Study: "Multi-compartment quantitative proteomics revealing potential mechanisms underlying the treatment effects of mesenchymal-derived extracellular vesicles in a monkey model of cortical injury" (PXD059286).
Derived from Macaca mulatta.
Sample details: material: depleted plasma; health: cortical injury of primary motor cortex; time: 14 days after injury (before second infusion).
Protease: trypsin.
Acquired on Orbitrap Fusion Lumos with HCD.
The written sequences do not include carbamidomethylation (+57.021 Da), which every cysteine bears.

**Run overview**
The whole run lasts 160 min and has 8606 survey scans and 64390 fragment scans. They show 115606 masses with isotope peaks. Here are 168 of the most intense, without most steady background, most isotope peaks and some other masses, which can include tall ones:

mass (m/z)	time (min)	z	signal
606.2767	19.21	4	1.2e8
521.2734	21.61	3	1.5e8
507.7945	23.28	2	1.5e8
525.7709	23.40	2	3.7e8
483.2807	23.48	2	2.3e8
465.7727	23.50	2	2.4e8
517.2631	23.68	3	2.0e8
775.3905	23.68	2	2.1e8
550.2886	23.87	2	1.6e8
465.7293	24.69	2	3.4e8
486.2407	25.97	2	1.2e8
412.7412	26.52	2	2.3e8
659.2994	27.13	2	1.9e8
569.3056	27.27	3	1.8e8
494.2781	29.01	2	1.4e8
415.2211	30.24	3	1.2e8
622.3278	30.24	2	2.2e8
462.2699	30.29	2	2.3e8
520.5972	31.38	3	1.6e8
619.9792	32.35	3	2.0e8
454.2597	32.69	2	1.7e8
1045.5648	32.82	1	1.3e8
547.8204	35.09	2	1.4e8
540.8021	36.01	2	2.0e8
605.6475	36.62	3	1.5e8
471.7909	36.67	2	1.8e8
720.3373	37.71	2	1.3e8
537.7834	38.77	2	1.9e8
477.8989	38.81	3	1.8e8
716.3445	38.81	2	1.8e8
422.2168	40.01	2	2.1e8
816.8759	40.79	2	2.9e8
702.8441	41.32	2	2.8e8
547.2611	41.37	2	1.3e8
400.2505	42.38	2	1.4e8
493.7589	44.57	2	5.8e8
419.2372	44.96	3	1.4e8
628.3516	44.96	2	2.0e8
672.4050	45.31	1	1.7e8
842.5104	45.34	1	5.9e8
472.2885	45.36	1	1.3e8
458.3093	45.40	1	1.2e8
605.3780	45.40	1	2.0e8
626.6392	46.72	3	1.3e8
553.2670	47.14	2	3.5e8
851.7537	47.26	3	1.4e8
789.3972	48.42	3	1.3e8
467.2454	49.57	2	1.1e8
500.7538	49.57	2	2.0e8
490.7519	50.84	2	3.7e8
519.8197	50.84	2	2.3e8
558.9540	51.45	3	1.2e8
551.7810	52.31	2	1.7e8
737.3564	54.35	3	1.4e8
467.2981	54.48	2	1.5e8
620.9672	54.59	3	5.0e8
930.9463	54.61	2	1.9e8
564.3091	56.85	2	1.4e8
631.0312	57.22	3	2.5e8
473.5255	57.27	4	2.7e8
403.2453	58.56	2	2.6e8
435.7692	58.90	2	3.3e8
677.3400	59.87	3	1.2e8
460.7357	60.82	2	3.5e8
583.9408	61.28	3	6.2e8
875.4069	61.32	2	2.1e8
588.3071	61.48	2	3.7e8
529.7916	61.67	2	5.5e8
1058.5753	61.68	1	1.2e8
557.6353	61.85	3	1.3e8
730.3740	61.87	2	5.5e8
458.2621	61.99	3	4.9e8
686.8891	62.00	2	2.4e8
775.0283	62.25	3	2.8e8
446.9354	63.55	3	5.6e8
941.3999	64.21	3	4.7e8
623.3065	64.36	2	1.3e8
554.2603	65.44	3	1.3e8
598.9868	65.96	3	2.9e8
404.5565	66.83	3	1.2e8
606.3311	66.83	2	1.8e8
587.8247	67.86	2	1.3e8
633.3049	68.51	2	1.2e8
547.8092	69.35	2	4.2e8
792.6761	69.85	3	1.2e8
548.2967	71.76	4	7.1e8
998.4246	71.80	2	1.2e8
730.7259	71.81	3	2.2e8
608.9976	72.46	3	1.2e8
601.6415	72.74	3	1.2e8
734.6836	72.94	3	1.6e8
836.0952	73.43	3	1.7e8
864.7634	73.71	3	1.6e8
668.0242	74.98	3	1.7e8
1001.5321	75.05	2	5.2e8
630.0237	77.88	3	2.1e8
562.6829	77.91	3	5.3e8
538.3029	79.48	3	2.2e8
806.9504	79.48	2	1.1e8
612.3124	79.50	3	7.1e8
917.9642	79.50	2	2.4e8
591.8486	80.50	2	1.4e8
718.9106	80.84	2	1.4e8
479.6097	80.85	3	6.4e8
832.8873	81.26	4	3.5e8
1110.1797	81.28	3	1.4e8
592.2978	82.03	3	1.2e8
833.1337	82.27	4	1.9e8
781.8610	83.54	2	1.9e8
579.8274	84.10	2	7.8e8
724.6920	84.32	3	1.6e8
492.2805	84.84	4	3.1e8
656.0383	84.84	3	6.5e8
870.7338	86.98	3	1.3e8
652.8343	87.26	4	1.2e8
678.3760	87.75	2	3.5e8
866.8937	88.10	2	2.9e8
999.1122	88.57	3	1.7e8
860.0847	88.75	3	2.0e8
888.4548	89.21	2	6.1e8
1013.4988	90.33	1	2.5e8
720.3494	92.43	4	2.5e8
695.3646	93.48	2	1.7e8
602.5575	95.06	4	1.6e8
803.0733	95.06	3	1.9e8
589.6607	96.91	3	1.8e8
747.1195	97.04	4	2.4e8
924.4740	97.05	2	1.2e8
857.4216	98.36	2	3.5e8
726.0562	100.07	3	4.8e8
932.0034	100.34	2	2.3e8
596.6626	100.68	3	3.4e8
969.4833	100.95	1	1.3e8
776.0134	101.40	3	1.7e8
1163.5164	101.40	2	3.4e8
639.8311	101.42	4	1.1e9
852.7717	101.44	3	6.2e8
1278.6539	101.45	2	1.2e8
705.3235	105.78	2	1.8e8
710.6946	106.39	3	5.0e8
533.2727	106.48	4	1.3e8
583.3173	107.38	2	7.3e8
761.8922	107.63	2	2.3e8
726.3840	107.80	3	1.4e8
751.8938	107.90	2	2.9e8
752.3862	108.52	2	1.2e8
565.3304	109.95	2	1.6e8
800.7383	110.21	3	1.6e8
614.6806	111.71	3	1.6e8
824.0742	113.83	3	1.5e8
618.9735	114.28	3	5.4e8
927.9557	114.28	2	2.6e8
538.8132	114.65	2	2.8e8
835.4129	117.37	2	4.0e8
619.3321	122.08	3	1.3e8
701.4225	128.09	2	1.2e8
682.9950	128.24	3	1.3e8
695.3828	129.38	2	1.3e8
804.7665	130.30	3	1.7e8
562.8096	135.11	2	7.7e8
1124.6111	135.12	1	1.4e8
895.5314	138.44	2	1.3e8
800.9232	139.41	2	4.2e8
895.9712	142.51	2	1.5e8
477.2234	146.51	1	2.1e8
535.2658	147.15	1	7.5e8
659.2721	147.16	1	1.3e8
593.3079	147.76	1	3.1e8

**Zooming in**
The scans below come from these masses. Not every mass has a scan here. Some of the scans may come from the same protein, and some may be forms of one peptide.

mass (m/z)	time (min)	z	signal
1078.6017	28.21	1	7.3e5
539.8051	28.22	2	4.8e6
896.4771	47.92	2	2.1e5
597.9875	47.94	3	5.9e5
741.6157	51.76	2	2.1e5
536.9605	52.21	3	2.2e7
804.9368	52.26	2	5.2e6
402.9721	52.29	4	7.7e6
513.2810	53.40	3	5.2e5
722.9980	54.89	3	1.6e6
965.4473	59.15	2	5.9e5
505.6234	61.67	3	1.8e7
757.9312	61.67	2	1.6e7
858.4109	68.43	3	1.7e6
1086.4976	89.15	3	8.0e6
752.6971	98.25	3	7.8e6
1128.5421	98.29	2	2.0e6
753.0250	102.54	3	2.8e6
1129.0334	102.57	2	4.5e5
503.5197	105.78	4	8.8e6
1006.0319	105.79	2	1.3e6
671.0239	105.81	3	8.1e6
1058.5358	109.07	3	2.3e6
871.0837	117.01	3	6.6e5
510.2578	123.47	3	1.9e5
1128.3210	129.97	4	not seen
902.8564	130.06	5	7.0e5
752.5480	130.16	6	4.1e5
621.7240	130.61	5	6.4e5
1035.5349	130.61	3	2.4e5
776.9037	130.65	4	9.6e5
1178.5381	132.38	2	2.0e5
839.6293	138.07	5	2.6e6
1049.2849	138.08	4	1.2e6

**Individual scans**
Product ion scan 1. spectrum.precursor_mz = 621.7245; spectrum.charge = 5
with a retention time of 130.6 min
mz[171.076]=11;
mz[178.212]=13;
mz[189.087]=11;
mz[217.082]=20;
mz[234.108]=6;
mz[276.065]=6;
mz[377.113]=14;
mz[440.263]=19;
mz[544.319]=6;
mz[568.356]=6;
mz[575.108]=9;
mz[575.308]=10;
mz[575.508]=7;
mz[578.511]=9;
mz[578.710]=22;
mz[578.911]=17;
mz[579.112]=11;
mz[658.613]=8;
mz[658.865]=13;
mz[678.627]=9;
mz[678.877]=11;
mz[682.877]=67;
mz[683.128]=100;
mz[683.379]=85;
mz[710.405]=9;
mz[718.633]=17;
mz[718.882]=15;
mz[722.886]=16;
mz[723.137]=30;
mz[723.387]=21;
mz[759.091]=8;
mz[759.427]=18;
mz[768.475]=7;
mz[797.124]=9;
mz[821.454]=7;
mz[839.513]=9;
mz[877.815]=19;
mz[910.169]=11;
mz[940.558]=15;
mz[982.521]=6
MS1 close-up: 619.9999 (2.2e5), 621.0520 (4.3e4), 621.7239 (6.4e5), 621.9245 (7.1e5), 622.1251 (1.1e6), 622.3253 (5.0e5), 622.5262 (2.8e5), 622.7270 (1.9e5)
Fragment assignments: 440.26 is y4, 568.36 is y5, 768.48 is y7, 839.51 is y8, 940.56 is y9, 544.32 is y10++, 759.09 is y19+++, 877.82 is y23+++, 910.17 is y24+++, 578.51 is y25^5, 217.08 is b2, 377.11 is b3, 189.09 is a2, 578.71 is y25^5 isotope, 578.91 is y25^5 2nd isotope, 579.11 is y25^5 3rd isotope, 759.43 is y19+++ isotope
Top hit: TDCPGDALFHLLRTWPHFTATVKPRPA 90%

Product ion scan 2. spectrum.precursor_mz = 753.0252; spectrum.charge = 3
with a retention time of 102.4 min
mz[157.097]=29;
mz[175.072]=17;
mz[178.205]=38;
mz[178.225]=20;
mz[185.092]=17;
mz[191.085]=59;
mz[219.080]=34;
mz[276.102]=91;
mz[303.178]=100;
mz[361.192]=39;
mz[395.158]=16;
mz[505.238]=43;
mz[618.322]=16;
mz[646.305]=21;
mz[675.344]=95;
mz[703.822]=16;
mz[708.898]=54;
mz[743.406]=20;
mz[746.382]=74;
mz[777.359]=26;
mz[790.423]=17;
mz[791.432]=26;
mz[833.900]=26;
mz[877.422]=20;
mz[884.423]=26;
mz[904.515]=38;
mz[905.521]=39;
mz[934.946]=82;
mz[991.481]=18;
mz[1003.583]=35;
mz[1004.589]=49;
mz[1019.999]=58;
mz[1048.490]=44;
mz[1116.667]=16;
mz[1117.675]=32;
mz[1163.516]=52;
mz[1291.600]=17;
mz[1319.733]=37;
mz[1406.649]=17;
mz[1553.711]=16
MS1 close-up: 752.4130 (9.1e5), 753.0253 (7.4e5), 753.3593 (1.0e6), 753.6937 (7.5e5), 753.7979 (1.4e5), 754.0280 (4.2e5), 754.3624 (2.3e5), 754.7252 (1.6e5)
Fragment assignments: 303.18 is y2, 505.24 is y4, 618.32 is y5, 675.34 is y6, 746.38 is y7, 877.42 is y8, 1048.49 is y10, 1163.52 is y11, 1291.60 is y12, 646.31 is y12++, 1406.65 is y13, 703.82 is y13++, 1553.71 is y14, 777.36 is y14++, 833.90 is y15++, 884.42 is y16++, 934.95 is y17++, 1020.00 is y19++, 219.08 is b2, 276.10 is b3, 191.09 is a2
Top hit: SMGITTLFDKN[Deamidated]GNMAGISDQR 99%

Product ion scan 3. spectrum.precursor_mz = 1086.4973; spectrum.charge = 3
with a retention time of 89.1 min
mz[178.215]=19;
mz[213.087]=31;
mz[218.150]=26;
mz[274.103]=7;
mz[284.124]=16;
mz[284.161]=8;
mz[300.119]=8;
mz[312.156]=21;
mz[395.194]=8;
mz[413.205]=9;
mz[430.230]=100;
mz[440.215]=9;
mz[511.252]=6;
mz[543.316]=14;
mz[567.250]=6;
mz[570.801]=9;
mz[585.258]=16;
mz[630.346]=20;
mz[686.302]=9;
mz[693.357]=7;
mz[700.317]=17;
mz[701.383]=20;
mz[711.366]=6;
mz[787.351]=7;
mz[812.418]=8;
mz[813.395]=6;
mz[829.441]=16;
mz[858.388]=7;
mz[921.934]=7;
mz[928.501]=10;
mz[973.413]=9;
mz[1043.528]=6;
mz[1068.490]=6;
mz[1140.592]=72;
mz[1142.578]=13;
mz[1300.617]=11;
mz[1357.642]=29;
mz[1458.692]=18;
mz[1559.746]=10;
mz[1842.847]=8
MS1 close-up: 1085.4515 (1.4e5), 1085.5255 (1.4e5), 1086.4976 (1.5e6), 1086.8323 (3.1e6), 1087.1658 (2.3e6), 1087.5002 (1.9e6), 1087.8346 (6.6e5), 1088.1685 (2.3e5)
Fragment assignments: 218.15 is y2, 430.23 is y4, 543.32 is y5, 630.35 is y6, 701.38 is y7, 829.44 is y8, 928.50 is y9, 1043.53 is y10, 1140.59 is y11, 570.80 is y11++, 1300.62 is y12, 1357.64 is y13, 1458.69 is y14, 1559.75 is y15, 1842.85 is y18, 921.93 is y18++, 274.10 is b3, 585.26 is b6, 686.30 is b7, 787.35 is b8, 858.39 is b9, 973.41 is b10, 413.21 is y4-NH3, 812.42 is y8-NH3, 567.25 is b6-H2O, 1068.49 is b11-H2O, 213.09 is int(PD), 284.12 is int(PDA), 300.12 is int(SPD), 312.16 is int(PDV), 440.22 is int(PDVQ), 511.25 is int(PDVQA)
Top hit: DASPDVTTADIGANSPDATTGCPDVQASLPDAK 99%

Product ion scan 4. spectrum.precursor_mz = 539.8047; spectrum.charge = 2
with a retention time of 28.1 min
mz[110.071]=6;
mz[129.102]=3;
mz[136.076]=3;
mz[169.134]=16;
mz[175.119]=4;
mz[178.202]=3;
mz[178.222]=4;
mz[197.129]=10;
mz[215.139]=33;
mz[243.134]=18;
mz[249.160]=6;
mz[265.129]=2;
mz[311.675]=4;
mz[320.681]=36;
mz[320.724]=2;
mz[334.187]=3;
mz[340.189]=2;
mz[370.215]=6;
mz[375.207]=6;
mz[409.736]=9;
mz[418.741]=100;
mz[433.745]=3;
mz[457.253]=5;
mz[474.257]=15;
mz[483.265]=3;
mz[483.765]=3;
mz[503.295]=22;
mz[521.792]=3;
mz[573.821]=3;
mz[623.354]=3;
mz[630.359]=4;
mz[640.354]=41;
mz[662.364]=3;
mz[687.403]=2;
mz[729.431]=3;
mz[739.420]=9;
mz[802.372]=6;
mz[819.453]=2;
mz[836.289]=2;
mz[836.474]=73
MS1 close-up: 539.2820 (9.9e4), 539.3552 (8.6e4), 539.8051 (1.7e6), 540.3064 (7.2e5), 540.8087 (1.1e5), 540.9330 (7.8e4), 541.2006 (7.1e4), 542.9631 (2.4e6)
Fragment assignments: 175.12 is y1, 503.30 is y4, 640.35 is y5, 320.68 is y5++, 739.42 is y6, 370.22 is y6++, 836.47 is y7, 418.74 is y7++, 483.27 is y8++, 243.13 is b2, 340.19 is b3, 311.68 is y5-H2O++, 819.45 is y7-NH3, 409.74 is y7-H2O++, 474.26 is y8-H2O++, 215.14 is a2, 169.13 is int(PV-CO), 197.13 is int(PV), 334.19 is int(PVH), 662.36 is int(PVHSQL), 110.07 is imm. H, 483.77 is y8++ isotope
Top hit: LEPVHSQLR 99%

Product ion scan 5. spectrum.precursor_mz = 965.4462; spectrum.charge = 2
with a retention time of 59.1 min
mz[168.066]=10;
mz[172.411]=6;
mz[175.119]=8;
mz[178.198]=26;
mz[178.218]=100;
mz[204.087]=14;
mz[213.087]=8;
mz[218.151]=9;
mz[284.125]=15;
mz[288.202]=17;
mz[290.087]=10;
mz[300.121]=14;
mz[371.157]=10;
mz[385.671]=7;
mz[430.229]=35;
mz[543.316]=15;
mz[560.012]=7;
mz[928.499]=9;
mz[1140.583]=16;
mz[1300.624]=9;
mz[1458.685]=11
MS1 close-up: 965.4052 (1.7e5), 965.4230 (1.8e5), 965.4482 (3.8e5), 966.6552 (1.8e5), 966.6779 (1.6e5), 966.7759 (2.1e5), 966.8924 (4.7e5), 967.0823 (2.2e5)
Relative to scan 3, this peptide measures about 1327.59 Da lighter. Recurring here: scan 3's y2, y4, y5, y9, y11, y12 and y14.
Fragment assignments: 218.15 is y2, 430.23 is y4, 543.32 is y5, 928.50 is y9, 1140.58 is y11, 1300.62 is y12, 1458.69 is y14, 300.12 is b3, 371.16 is b4, 284.13 is int(PDA)
Top hit: SPDATTGCPDVQASLPDAK 99%

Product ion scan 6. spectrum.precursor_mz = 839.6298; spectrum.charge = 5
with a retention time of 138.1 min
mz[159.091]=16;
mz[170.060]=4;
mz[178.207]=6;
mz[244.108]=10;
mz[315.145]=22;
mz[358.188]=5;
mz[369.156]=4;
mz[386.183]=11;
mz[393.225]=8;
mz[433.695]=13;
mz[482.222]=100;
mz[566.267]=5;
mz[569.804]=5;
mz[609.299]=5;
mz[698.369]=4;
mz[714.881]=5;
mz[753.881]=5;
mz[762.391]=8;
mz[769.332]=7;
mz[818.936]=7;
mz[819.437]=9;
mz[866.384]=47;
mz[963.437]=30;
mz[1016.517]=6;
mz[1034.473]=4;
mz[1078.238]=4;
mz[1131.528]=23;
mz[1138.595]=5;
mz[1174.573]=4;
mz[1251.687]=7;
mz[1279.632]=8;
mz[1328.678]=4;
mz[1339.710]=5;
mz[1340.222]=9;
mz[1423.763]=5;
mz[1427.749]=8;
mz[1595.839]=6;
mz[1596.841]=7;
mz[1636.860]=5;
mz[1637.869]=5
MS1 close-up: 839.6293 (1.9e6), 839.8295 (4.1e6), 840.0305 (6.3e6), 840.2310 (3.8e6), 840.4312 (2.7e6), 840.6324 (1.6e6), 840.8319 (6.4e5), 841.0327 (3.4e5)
Fragment assignments: 393.23 is y3, 609.30 is y5, 769.33 is y6, 866.38 is y7, 433.70 is y7++, 963.44 is y8, 482.22 is y8++, 1034.47 is y9, 1131.53 is y10, 566.27 is y10++, 1174.57 is y20++, 1279.63 is y22++, 244.11 is b2, 315.15 is b3, 386.18 is b4, 698.37 is b13++, 762.39 is b14++, 1636.86 is b15, 818.94 is b15++, 753.88 is b14-NH3++, 358.19 is a4, 159.09 is imm. W, 819.44 is b15++ isotope, 1637.87 is b15 isotope
Top hit: WGAAPYQGRPTPLQLPLGFLYVHHTYVPAPPCTDFAR 90%

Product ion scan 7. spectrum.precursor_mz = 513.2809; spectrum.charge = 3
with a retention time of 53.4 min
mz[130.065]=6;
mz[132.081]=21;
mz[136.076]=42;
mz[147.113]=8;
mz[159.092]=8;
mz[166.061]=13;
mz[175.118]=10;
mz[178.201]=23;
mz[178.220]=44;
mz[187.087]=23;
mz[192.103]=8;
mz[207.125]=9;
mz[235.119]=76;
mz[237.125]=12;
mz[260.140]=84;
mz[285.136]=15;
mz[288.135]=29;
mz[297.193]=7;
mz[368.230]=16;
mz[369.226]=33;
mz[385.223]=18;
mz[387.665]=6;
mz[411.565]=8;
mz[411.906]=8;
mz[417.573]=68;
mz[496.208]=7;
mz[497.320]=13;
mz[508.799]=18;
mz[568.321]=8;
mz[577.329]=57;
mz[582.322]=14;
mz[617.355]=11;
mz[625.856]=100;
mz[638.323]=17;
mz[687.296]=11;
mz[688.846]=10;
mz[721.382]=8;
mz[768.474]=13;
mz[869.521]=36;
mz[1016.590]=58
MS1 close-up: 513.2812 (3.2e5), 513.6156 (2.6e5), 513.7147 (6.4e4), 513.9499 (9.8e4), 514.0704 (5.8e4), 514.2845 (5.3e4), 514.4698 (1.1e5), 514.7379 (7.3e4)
Fragment assignments: 369.23 is y3, 497.32 is y4, 768.47 is y7, 869.52 is y8, 1016.59 is y9, 508.80 is y9++, 577.33 is y10++, 385.22 is y10+++, 625.86 is y11++, 417.57 is y11+++, 288.14 is b2, 568.32 is y10-H2O++, 260.14 is a2, 207.13 is int(PH-CO), 235.12 is int(PH), 285.14 is int(HF), 159.09 is imm. W
Top hit: TWPHFTATVKPRP 99%

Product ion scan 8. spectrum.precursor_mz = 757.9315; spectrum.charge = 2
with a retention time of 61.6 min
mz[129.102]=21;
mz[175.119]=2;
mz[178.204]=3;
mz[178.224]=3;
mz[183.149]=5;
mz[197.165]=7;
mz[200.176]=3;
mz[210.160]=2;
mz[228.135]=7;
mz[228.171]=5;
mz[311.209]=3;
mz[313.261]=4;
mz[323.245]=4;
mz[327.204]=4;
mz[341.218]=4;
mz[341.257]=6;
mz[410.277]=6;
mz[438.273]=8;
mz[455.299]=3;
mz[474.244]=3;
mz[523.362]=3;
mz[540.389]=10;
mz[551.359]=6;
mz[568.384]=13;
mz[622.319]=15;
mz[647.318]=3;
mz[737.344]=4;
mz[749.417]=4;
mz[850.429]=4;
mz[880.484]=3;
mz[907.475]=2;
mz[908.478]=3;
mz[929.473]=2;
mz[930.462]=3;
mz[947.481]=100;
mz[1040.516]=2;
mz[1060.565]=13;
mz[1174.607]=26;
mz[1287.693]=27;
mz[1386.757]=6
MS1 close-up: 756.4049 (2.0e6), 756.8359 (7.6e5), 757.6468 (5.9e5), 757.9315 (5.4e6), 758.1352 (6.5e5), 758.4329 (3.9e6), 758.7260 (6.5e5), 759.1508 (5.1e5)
Fragment assignments: 175.12 is y1, 622.32 is y6, 737.34 is y7, 850.43 is y8, 947.48 is y9, 474.24 is y9++, 1060.57 is y10, 1174.61 is y11, 1287.69 is y12, 1386.76 is y13, 228.17 is b2, 341.26 is b3, 455.30 is b4, 568.38 is b5, 929.47 is y9-H2O, 930.46 is y9-NH3, 210.16 is b2-H2O, 323.25 is b3-H2O, 438.27 is b4-NH3, 551.36 is b5-NH3, 200.18 is a2, 313.26 is a3, 540.39 is a5, 749.42 is precursor-NH3++, 228.14 is int(IN), 327.20 is int(VIN), 341.22 is int(INL)
Top hit: KVINLPLDSTATSR 99%

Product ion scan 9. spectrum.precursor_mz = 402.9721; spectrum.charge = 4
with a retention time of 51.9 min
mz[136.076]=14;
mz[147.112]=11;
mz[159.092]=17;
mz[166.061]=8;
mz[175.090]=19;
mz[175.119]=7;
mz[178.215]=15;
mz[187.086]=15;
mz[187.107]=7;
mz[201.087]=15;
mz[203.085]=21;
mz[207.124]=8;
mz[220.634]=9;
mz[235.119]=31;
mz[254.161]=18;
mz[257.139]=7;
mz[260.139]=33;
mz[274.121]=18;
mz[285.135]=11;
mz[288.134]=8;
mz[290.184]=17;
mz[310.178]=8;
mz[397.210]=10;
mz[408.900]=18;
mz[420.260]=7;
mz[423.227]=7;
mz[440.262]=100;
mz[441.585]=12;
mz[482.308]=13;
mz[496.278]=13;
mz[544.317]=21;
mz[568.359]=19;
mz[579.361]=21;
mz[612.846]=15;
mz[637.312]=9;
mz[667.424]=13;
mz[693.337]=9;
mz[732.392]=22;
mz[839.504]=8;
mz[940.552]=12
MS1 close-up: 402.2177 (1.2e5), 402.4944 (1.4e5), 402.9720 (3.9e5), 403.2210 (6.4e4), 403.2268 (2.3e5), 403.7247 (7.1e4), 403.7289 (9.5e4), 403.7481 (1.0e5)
Against scan 7, this peptide measures about 71.04 Da heavier. The peaks in common include that scan's b2. Moved by the same mass, divided by the ion's charge: scan 7's y3 to 440.26 (y4 here), y4 to 568.36 (y5 here), y7 to 839.50 (y8 here), y8 to 940.55 (y9 here), y9++ to 544.32 (y10++ here).
Fragment assignments: 187.11 is y2, 440.26 is y4, 220.63 is y4++, 568.36 is y5, 667.42 is y6, 839.50 is y8, 420.26 is y8++, 940.55 is y9, 544.32 is y10++, 612.85 is y11++, 408.90 is y11+++, 288.13 is b2, 260.14 is a2, 207.12 is int(PH-CO), 235.12 is int(PH), 254.16 is int(PR), 257.14 is int(HF-CO), 285.14 is int(HF), 159.09 is imm. W
Top hit: TWPHFTATVKPRPA 99%

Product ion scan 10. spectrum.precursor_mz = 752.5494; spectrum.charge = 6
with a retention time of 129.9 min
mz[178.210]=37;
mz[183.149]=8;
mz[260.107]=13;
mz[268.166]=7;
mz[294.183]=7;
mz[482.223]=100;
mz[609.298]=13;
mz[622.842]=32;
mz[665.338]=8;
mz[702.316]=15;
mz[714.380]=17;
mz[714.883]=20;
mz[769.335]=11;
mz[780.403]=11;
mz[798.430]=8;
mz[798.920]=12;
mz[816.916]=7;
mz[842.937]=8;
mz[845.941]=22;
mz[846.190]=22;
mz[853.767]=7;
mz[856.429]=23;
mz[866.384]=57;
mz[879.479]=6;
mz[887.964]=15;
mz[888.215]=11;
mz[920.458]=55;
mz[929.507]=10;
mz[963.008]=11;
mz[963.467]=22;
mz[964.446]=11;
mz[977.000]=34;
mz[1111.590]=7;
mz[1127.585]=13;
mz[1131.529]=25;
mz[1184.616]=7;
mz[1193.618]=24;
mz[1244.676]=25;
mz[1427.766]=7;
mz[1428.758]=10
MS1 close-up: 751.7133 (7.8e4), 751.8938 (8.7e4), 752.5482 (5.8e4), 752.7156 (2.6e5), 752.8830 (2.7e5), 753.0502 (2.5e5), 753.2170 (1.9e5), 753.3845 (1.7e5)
Against scan 6, the neutral mass is about 316.14 Da heavier. Recurring here: scan 6's y5, y6, y7, y8++ and y10. Moved by the same mass, divided by the ion's charge: scan 6's b4 to 702.32 (b6 here), b13++ to 856.43 (b15++ here), b14++ to 920.46 (b16++ here), b15++ to 977.00 (b17++ here).
Fragment assignments: 609.30 is y5, 769.34 is y6, 866.38 is y7, 482.22 is y8++, 1131.53 is y10, 702.32 is b6, 856.43 is b15++, 920.46 is b16++, 977.00 is b17++, 268.17 is int(PLG)
Top hit: CRWGAAPYQGRPTPLQLPLGFLYVHHTYVPAPPCTDFAR 60%

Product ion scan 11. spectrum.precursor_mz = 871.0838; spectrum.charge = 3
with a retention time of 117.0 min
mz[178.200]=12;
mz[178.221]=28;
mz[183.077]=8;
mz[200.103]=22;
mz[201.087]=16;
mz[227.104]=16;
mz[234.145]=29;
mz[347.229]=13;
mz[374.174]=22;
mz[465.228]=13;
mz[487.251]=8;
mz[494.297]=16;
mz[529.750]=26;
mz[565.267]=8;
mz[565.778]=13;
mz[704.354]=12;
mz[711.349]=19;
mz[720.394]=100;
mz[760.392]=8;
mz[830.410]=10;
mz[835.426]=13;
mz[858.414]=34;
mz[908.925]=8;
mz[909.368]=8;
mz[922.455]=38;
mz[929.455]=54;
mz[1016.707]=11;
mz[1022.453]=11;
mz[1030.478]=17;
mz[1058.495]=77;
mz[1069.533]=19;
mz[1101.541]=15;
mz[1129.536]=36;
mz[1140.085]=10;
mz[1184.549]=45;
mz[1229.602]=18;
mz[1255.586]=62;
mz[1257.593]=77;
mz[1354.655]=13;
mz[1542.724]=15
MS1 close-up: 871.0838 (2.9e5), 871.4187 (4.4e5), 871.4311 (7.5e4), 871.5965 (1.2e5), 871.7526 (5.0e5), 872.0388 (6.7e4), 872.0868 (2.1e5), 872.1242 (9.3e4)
Fragment assignments: 234.15 is y2, 347.23 is y3, 494.30 is y4, 720.39 is y6, 835.43 is y7, 922.46 is y8, 1069.53 is y9, 1184.55 is y10, 1255.59 is y11, 1354.66 is y12, 711.35 is b5, 858.41 is b6, 929.46 is b7, 465.23 is b7++, 1058.50 is b8, 529.75 is b8++, 1129.54 is b9, 565.27 is b9++, 1257.59 is b10, 1542.72 is b13, 1101.54 is a9, 1229.60 is a10, 183.08 is int(AE-H2O), 200.10 is int(AQ), 201.09 is int(AE), 227.10 is int(PE), 374.17 is int(PEF)
Top hit: VREYYFAEAQVADFSDPEFISK 99%

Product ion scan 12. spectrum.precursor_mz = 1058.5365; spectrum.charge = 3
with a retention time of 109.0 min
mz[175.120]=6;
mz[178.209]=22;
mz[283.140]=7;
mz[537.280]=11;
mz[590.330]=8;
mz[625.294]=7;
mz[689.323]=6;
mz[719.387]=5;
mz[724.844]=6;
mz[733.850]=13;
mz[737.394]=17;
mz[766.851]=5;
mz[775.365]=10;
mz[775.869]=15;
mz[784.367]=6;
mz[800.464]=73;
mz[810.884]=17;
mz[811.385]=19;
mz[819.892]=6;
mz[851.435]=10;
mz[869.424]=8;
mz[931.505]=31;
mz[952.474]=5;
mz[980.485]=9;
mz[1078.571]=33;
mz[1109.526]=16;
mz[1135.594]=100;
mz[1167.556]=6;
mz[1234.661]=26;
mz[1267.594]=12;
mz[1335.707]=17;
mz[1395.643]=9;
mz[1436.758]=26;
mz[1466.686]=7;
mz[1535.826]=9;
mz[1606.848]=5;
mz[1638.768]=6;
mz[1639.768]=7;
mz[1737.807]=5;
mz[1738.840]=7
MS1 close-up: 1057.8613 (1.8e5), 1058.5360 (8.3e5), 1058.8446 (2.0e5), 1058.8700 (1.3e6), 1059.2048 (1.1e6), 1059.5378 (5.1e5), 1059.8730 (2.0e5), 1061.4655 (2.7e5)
Fragment assignments: 175.12 is y1, 590.33 is y5, 800.46 is y7, 931.51 is y8, 1078.57 is y9, 1135.59 is y10, 1234.66 is y11, 1335.71 is y12, 1436.76 is y13, 1535.83 is y14, 1606.85 is y15, 537.28 is b5, 737.39 is b7, 851.44 is b8, 980.49 is b9, 1109.53 is b10, 1267.59 is b12, 1395.64 is b13, 1466.69 is b14, 733.85 is b14++, 784.37 is b15++, 1638.77 is b16, 819.89 is b16++, 869.42 is b17++, 719.39 is b7-H2O, 625.29 is b12-H2O++, 689.32 is b13-H2O++, 724.84 is b14-H2O++, 775.37 is b15-H2O++, 775.87 is b15-NH3++, 810.88 is b16-H2O++, 811.39 is b16-NH3++, 1639.77 is b16 isotope
Top hit: HQGTITVNEEGTQATAVTTVGFMPLSTQVR 99%

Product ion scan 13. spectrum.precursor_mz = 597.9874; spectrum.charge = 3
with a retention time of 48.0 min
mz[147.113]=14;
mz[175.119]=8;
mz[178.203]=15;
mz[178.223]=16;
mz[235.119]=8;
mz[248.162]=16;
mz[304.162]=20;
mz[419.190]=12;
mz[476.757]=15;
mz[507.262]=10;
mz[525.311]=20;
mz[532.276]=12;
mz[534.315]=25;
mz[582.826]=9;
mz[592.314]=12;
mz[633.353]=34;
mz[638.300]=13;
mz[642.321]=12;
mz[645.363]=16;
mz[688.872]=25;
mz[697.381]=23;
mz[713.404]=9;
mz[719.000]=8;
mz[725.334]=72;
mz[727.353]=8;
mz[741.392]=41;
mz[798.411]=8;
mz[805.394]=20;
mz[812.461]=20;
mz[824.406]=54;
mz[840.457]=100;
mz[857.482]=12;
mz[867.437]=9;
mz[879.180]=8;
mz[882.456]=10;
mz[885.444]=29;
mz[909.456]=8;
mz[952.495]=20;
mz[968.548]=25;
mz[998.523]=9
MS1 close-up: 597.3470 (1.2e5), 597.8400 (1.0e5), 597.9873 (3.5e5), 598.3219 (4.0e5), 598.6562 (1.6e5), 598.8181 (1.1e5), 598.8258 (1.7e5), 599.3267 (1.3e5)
Fragment assignments: 147.11 is y1, 248.16 is y2, 507.26 is y4, 638.30 is y5, 725.33 is y6, 824.41 is y7, 952.50 is y8, 476.76 is y8++, 642.32 is b5, 741.39 is b6, 840.46 is b7, 968.55 is b8, 534.32 is b9++, 525.31 is b9-H2O++, 812.46 is a7, 592.31 is precursor-NH3+++
Top hit: LNEREVVKVSMMQTK 99%

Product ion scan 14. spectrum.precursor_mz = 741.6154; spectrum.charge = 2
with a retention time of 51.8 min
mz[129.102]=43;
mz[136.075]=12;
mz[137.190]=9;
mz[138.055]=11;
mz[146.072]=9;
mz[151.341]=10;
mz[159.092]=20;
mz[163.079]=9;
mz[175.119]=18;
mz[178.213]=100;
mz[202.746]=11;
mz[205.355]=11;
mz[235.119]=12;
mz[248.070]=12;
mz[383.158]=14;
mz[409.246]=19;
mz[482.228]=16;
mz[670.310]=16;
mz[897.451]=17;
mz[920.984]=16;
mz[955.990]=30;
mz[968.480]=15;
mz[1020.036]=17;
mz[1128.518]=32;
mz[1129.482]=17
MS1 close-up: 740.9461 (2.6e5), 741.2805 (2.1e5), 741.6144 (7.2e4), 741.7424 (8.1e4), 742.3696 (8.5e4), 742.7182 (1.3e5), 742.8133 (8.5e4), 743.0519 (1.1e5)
Fragment assignments: no ion series assigned
Top hit: none found

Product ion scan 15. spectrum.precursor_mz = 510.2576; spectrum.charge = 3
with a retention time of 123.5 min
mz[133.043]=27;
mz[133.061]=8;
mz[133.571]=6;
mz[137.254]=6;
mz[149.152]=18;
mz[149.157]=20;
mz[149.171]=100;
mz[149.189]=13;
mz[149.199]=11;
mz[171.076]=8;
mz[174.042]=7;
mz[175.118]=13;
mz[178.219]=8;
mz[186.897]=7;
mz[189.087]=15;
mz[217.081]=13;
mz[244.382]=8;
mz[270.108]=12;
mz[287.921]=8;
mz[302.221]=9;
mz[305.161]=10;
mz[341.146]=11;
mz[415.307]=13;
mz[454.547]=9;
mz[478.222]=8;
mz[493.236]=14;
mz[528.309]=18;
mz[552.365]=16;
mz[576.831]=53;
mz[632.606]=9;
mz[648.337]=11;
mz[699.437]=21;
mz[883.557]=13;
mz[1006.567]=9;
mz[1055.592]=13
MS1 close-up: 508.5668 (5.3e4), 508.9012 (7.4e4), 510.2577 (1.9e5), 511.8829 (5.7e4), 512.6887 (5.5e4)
Fragment assignments: 302.22 is y2, 415.31 is y3, 552.37 is y4, 699.44 is y5, 883.56 is y7, 1055.59 is y9, 528.31 is y9++, 576.83 is y10++, 217.08 is b2, 648.34 is y11-NH3++, 189.09 is a2, 270.11 is int(PGD), 341.15 is int(PGDA), 133.04 is imm. C(cam)
Top hit: TDCPGDALFHLLR[Methyl] 60%

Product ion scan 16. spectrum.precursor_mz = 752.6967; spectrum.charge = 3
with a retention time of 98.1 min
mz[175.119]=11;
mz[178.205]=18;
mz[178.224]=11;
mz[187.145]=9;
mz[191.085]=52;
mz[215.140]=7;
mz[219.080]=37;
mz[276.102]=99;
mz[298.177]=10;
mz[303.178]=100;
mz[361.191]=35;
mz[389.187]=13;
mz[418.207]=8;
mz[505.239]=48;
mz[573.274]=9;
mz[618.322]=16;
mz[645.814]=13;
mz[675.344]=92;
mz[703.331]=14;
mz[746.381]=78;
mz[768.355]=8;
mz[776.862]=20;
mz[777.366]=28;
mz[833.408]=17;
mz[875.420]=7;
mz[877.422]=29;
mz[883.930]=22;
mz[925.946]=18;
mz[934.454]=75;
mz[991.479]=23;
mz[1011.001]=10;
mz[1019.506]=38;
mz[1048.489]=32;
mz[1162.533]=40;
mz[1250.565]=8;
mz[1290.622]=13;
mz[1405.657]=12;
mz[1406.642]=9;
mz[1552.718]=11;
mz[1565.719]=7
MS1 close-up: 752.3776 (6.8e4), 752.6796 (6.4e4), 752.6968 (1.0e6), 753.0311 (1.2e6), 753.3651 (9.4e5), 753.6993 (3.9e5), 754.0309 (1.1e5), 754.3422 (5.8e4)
Relative to scan 2, this peptide measures about 0.99 Da lighter. The peaks in common include that scan's b3, y2, y4, y5, y6, y7, y8 and y10. Shifted by that mass, divided by the ion's charge: scan 2's y11 to 1162.53, y12 to 1290.62, y12++ to 645.81, y13 to 1405.66, y13++ to 703.33.
Fragment assignments: 175.12 is y1, 303.18 is y2, 418.21 is y3, 505.24 is y4, 618.32 is y5, 675.34 is y6, 746.38 is y7, 877.42 is y8, 1048.49 is y10, 1162.53 is y11, 1290.62 is y12, 645.81 is y12++, 1405.66 is y13, 703.33 is y13++, 1552.72 is y14, 776.86 is y14++, 833.41 is y15++, 883.93 is y16++, 934.45 is y17++, 1019.51 is y19++, 219.08 is b2, 276.10 is b3, 389.19 is b4, 768.36 is y14-NH3++, 875.42 is y16-NH3++, 925.95 is y17-NH3++, 1011.00 is y19-NH3++, 573.27 is b6-H2O, 191.09 is a2, 361.19 is a4, 187.15 is int(IT-CO), 215.14 is int(IT), 777.37 is y14++ isotope
Top hit: SMGITTLFDKNGNMAGISDQR 99%

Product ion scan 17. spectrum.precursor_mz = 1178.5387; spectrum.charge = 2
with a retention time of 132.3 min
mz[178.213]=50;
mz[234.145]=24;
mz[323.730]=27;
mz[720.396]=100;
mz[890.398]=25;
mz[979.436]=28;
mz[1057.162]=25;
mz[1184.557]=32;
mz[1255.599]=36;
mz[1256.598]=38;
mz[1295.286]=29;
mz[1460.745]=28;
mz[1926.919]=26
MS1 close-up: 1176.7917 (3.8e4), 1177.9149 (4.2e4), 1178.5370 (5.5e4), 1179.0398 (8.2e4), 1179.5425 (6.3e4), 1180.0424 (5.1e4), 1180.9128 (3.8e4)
Relative to scan 11, the neutral mass is about 255.17 Da lighter. The peaks in common include that scan's y2, y6, y10 and y11.
Fragment assignments: 234.15 is y2, 720.40 is y6, 1184.56 is y10, 1255.60 is y11, 1256.60 is y11 isotope
Top hit: EYYFAEAQVADFSDPEFISK 60%

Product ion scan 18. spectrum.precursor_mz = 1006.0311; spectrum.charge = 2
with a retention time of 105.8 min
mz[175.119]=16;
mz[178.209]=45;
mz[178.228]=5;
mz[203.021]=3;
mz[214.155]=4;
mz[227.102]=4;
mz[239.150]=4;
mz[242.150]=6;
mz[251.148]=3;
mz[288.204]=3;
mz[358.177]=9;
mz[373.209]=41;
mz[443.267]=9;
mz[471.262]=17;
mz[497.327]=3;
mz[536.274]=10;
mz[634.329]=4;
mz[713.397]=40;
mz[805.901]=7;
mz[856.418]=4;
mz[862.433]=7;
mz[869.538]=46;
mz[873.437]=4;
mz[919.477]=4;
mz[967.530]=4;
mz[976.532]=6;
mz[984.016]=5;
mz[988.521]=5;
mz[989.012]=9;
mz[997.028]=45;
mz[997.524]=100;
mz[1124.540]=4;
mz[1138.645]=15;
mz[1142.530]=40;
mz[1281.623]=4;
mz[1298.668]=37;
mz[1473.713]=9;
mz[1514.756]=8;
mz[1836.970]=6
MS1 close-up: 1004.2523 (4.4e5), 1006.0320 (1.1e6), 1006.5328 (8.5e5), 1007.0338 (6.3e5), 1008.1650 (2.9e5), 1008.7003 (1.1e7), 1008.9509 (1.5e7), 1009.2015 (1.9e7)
Fragment assignments: 175.12 is y1, 288.20 is y2, 869.54 is y7, 1138.65 is y10, 1298.67 is y11, 1514.76 is y13, 242.15 is b2, 497.33 is b4, 713.40 is b6, 873.44 is b7, 1142.53 is b10, 1473.71 is b13, 805.90 is b14++, 862.43 is b15++, 1836.97 is b16, 967.53 is y8-NH3, 1281.62 is y11-NH3, 214.16 is a2, 997.03 is precursor-H2O++, 997.52 is precursor-NH3++
Top hit: QLVRTDCPGDALFHLLR 99%

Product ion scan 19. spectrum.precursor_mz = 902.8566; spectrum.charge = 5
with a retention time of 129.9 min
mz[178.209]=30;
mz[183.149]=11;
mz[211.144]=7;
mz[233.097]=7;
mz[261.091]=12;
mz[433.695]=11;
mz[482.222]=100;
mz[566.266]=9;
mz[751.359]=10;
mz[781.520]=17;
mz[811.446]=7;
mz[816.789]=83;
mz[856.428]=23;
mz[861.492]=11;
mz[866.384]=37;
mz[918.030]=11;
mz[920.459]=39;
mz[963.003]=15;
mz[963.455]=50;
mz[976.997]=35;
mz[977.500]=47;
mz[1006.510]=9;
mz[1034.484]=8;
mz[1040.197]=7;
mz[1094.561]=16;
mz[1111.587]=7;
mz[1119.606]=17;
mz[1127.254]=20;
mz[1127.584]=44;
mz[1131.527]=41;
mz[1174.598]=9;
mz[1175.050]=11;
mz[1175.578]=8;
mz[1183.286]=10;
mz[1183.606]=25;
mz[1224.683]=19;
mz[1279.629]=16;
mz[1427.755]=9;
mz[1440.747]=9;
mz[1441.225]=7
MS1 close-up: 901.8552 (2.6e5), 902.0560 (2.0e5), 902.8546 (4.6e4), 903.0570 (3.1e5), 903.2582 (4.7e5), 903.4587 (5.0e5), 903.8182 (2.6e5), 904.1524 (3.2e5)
Relative to scan 6, the neutral mass is about 316.13 Da heavier. Shared peaks include that scan's y7, y7++, y8++, y9, y10, y10++ and y22++. Moved by the same mass, divided by the ion's charge: that scan's b13++ to 856.43 (b15++ here), b14++ to 920.46 (b16++ here), b15++ to 977.00 (b17++ here).
Fragment assignments: 866.38 is y7, 433.70 is y7++, 482.22 is y8++, 1034.48 is y9, 1131.53 is y10, 566.27 is y10++, 1279.63 is y22++, 1183.61 is y31+++, 751.36 is b13++, 856.43 is b15++, 920.46 is b16++, 977.00 is b17++, 1127.25 is b29+++, 1183.29 is b31+++, 183.15 is int(PL-CO), 211.14 is int(PL), 977.50 is b17++ isotope, 1127.58 is b29+++ isotope
Top hit: CRWGAAPYQGRPTPLQLPLGFLYVHHTYVPAPPCTDFAR 60%

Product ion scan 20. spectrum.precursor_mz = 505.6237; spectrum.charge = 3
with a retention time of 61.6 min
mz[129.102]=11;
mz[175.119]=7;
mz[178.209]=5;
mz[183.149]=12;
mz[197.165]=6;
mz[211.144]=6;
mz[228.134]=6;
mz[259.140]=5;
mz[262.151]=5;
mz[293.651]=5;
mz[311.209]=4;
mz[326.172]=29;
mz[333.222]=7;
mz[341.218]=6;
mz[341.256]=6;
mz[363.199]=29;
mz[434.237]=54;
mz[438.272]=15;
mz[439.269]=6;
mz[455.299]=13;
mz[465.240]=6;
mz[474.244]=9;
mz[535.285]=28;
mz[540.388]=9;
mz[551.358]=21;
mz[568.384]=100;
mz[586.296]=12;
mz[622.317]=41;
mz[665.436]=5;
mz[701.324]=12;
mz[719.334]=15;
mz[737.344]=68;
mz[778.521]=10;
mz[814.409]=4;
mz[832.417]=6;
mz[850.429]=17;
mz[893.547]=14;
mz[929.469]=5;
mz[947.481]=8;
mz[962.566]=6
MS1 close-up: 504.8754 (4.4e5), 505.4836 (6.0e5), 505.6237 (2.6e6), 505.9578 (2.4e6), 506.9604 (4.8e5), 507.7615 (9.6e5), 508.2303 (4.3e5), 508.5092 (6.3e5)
The same neutral mass as scan 8, at another charge and at about the same time. The peaks in common include that scan's b4, b5, y1, y6, y7, y8, y9 and y9++.
Fragment assignments: 175.12 is y1, 262.15 is y2, 363.20 is y3, 434.24 is y4, 535.29 is y5, 622.32 is y6, 737.34 is y7, 850.43 is y8, 947.48 is y9, 474.24 is y9++, 341.26 is b3, 455.30 is b4, 568.38 is b5, 665.44 is b6, 333.22 is b6++, 778.52 is b7, 893.55 is b8, 259.14 is y5-H2O++, 719.33 is y7-H2O, 832.42 is y8-H2O, 929.47 is y9-H2O, 465.24 is y9-H2O++, 211.14 is b2-NH3, 438.27 is b4-NH3, 551.36 is b5-NH3, 962.57 is b9-H2O, 540.39 is a5, 228.13 is int(IN), 326.17 is int(PLD), 341.22 is int(INL)
Top hit: KVINLPLDSTATSR 99%

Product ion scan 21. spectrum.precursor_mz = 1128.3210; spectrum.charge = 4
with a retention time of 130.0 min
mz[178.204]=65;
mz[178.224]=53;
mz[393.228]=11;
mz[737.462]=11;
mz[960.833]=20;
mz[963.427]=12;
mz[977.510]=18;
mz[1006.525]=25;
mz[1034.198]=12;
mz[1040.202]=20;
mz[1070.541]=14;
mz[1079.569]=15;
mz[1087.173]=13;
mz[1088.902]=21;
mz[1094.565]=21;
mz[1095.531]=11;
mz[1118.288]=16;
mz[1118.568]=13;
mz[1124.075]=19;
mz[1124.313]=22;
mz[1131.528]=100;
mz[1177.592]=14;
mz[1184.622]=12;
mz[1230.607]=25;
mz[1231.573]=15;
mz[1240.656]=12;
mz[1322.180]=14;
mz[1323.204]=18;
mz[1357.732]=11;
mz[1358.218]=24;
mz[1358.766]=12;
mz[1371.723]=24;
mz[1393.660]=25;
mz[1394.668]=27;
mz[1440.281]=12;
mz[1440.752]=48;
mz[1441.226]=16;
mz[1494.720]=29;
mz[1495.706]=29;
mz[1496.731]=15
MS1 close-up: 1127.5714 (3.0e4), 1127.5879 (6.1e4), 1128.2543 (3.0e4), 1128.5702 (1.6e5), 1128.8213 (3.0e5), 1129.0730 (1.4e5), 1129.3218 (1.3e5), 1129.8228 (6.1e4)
Compared with scan 6, the neutral mass is about 316.14 Da heavier. The peaks in common include that scan's y3, y8 and y10.
Fragment assignments: 393.23 is y3, 963.43 is y8, 1131.53 is y10, 1230.61 is y11, 1393.66 is y12, 1494.72 is y13, 1240.66 is b22++, 1322.18 is b23++, 1371.72 is b24++, 1124.08 is precursor-NH3++++, 1394.67 is y12 isotope
Top hit: CRWGAAPYQGRPTPLQLPLGFLYVHHTYVPAPPCTDFAR 60%

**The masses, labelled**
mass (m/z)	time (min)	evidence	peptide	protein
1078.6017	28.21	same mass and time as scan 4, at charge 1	LEPVHSQLR	PGLYRP2
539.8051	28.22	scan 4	LEPVHSQLR	PGLYRP2
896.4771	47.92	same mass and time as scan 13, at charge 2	LNEREVVKVSMMQTK	SERPIND1
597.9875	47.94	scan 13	LNEREVVKVSMMQTK	SERPIND1
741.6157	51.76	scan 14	unknown	-
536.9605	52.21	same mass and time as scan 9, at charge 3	TWPHFTATVKPRPA	PGLYRP2
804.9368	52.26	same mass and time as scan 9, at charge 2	TWPHFTATVKPRPA	PGLYRP2
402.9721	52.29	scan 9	TWPHFTATVKPRPA	PGLYRP2
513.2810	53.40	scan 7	TWPHFTATVKPRP	PGLYRP2
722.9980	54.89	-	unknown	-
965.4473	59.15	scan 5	SPDATTGCPDVQASLPDAK	PGLYRP2
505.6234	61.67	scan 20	KVINLPLDSTATSR	PGLYRP2
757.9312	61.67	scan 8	KVINLPLDSTATSR	PGLYRP2
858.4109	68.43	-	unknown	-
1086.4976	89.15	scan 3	DASPDVTTADIGANSPDATTGCPDVQASLPDAK	PGLYRP2
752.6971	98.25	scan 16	SMGITTLFDKNGNMAGISDQR	SERPIND1
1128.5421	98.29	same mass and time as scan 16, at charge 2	SMGITTLFDKNGNMAGISDQR	SERPIND1
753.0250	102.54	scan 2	SMGITTLFDKN[Deamidated]GNMAGISDQR	SERPIND1
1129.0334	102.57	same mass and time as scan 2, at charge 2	SMGITTLFDKN[Deamidated]GNMAGISDQR	SERPIND1
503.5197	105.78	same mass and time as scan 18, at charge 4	QLVRTDCPGDALFHLLR	PGLYRP2
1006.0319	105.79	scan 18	QLVRTDCPGDALFHLLR	PGLYRP2
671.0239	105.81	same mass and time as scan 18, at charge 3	QLVRTDCPGDALFHLLR	PGLYRP2
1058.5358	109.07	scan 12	HQGTITVNEEGTQATAVTTVGFMPLSTQVR	SERPIND1
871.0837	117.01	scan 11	VREYYFAEAQVADFSDPEFISK	SERPIND1
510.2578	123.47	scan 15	TDCPGDALFHLLR[Methyl] (uncertain)	PGLYRP2, if the peptide is right
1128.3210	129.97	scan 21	CRWGAAPYQGRPTPLQLPLGFLYVHHTYVPAPPCTDFAR (uncertain)	PGLYRP2, if the peptide is right
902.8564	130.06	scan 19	CRWGAAPYQGRPTPLQLPLGFLYVHHTYVPAPPCTDFAR (uncertain)	PGLYRP2, if the peptide is right
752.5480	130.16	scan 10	CRWGAAPYQGRPTPLQLPLGFLYVHHTYVPAPPCTDFAR (uncertain)	PGLYRP2, if the peptide is right
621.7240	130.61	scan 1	TDCPGDALFHLLRTWPHFTATVKPRPA	PGLYRP2
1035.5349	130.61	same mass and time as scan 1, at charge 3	TDCPGDALFHLLRTWPHFTATVKPRPA	PGLYRP2
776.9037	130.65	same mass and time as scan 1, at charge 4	TDCPGDALFHLLRTWPHFTATVKPRPA	PGLYRP2
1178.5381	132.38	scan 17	EYYFAEAQVADFSDPEFISK (uncertain)	SERPIND1, if the peptide is right
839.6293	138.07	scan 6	WGAAPYQGRPTPLQLPLGFLYVHHTYVPAPPCTDFAR	PGLYRP2
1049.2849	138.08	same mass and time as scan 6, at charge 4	WGAAPYQGRPTPLQLPLGFLYVHHTYVPAPPCTDFAR	PGLYRP2

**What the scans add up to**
- Scans 1, 3, 4, 5, 6, 7, 8, 9, 18 and 20: 9 peptides of Peptidoglycan recognition protein 2 (PGLYRP2, F6YYJ9). These scans cover residues 136-149, 175-207, 346-354, 388-424 and 524-554 of its 576 residues. Scans 10, 15, 19 and 21 may belong here too.
- Scans 2, 11, 12, 13 and 16: 4 peptides of Heparin cofactor 2 (SERPIND1, F6XIG8). These scans cover residues 240-261, 315-329, 411-431 and 439-468 of its 499 residues. Scan 17 may belong here too.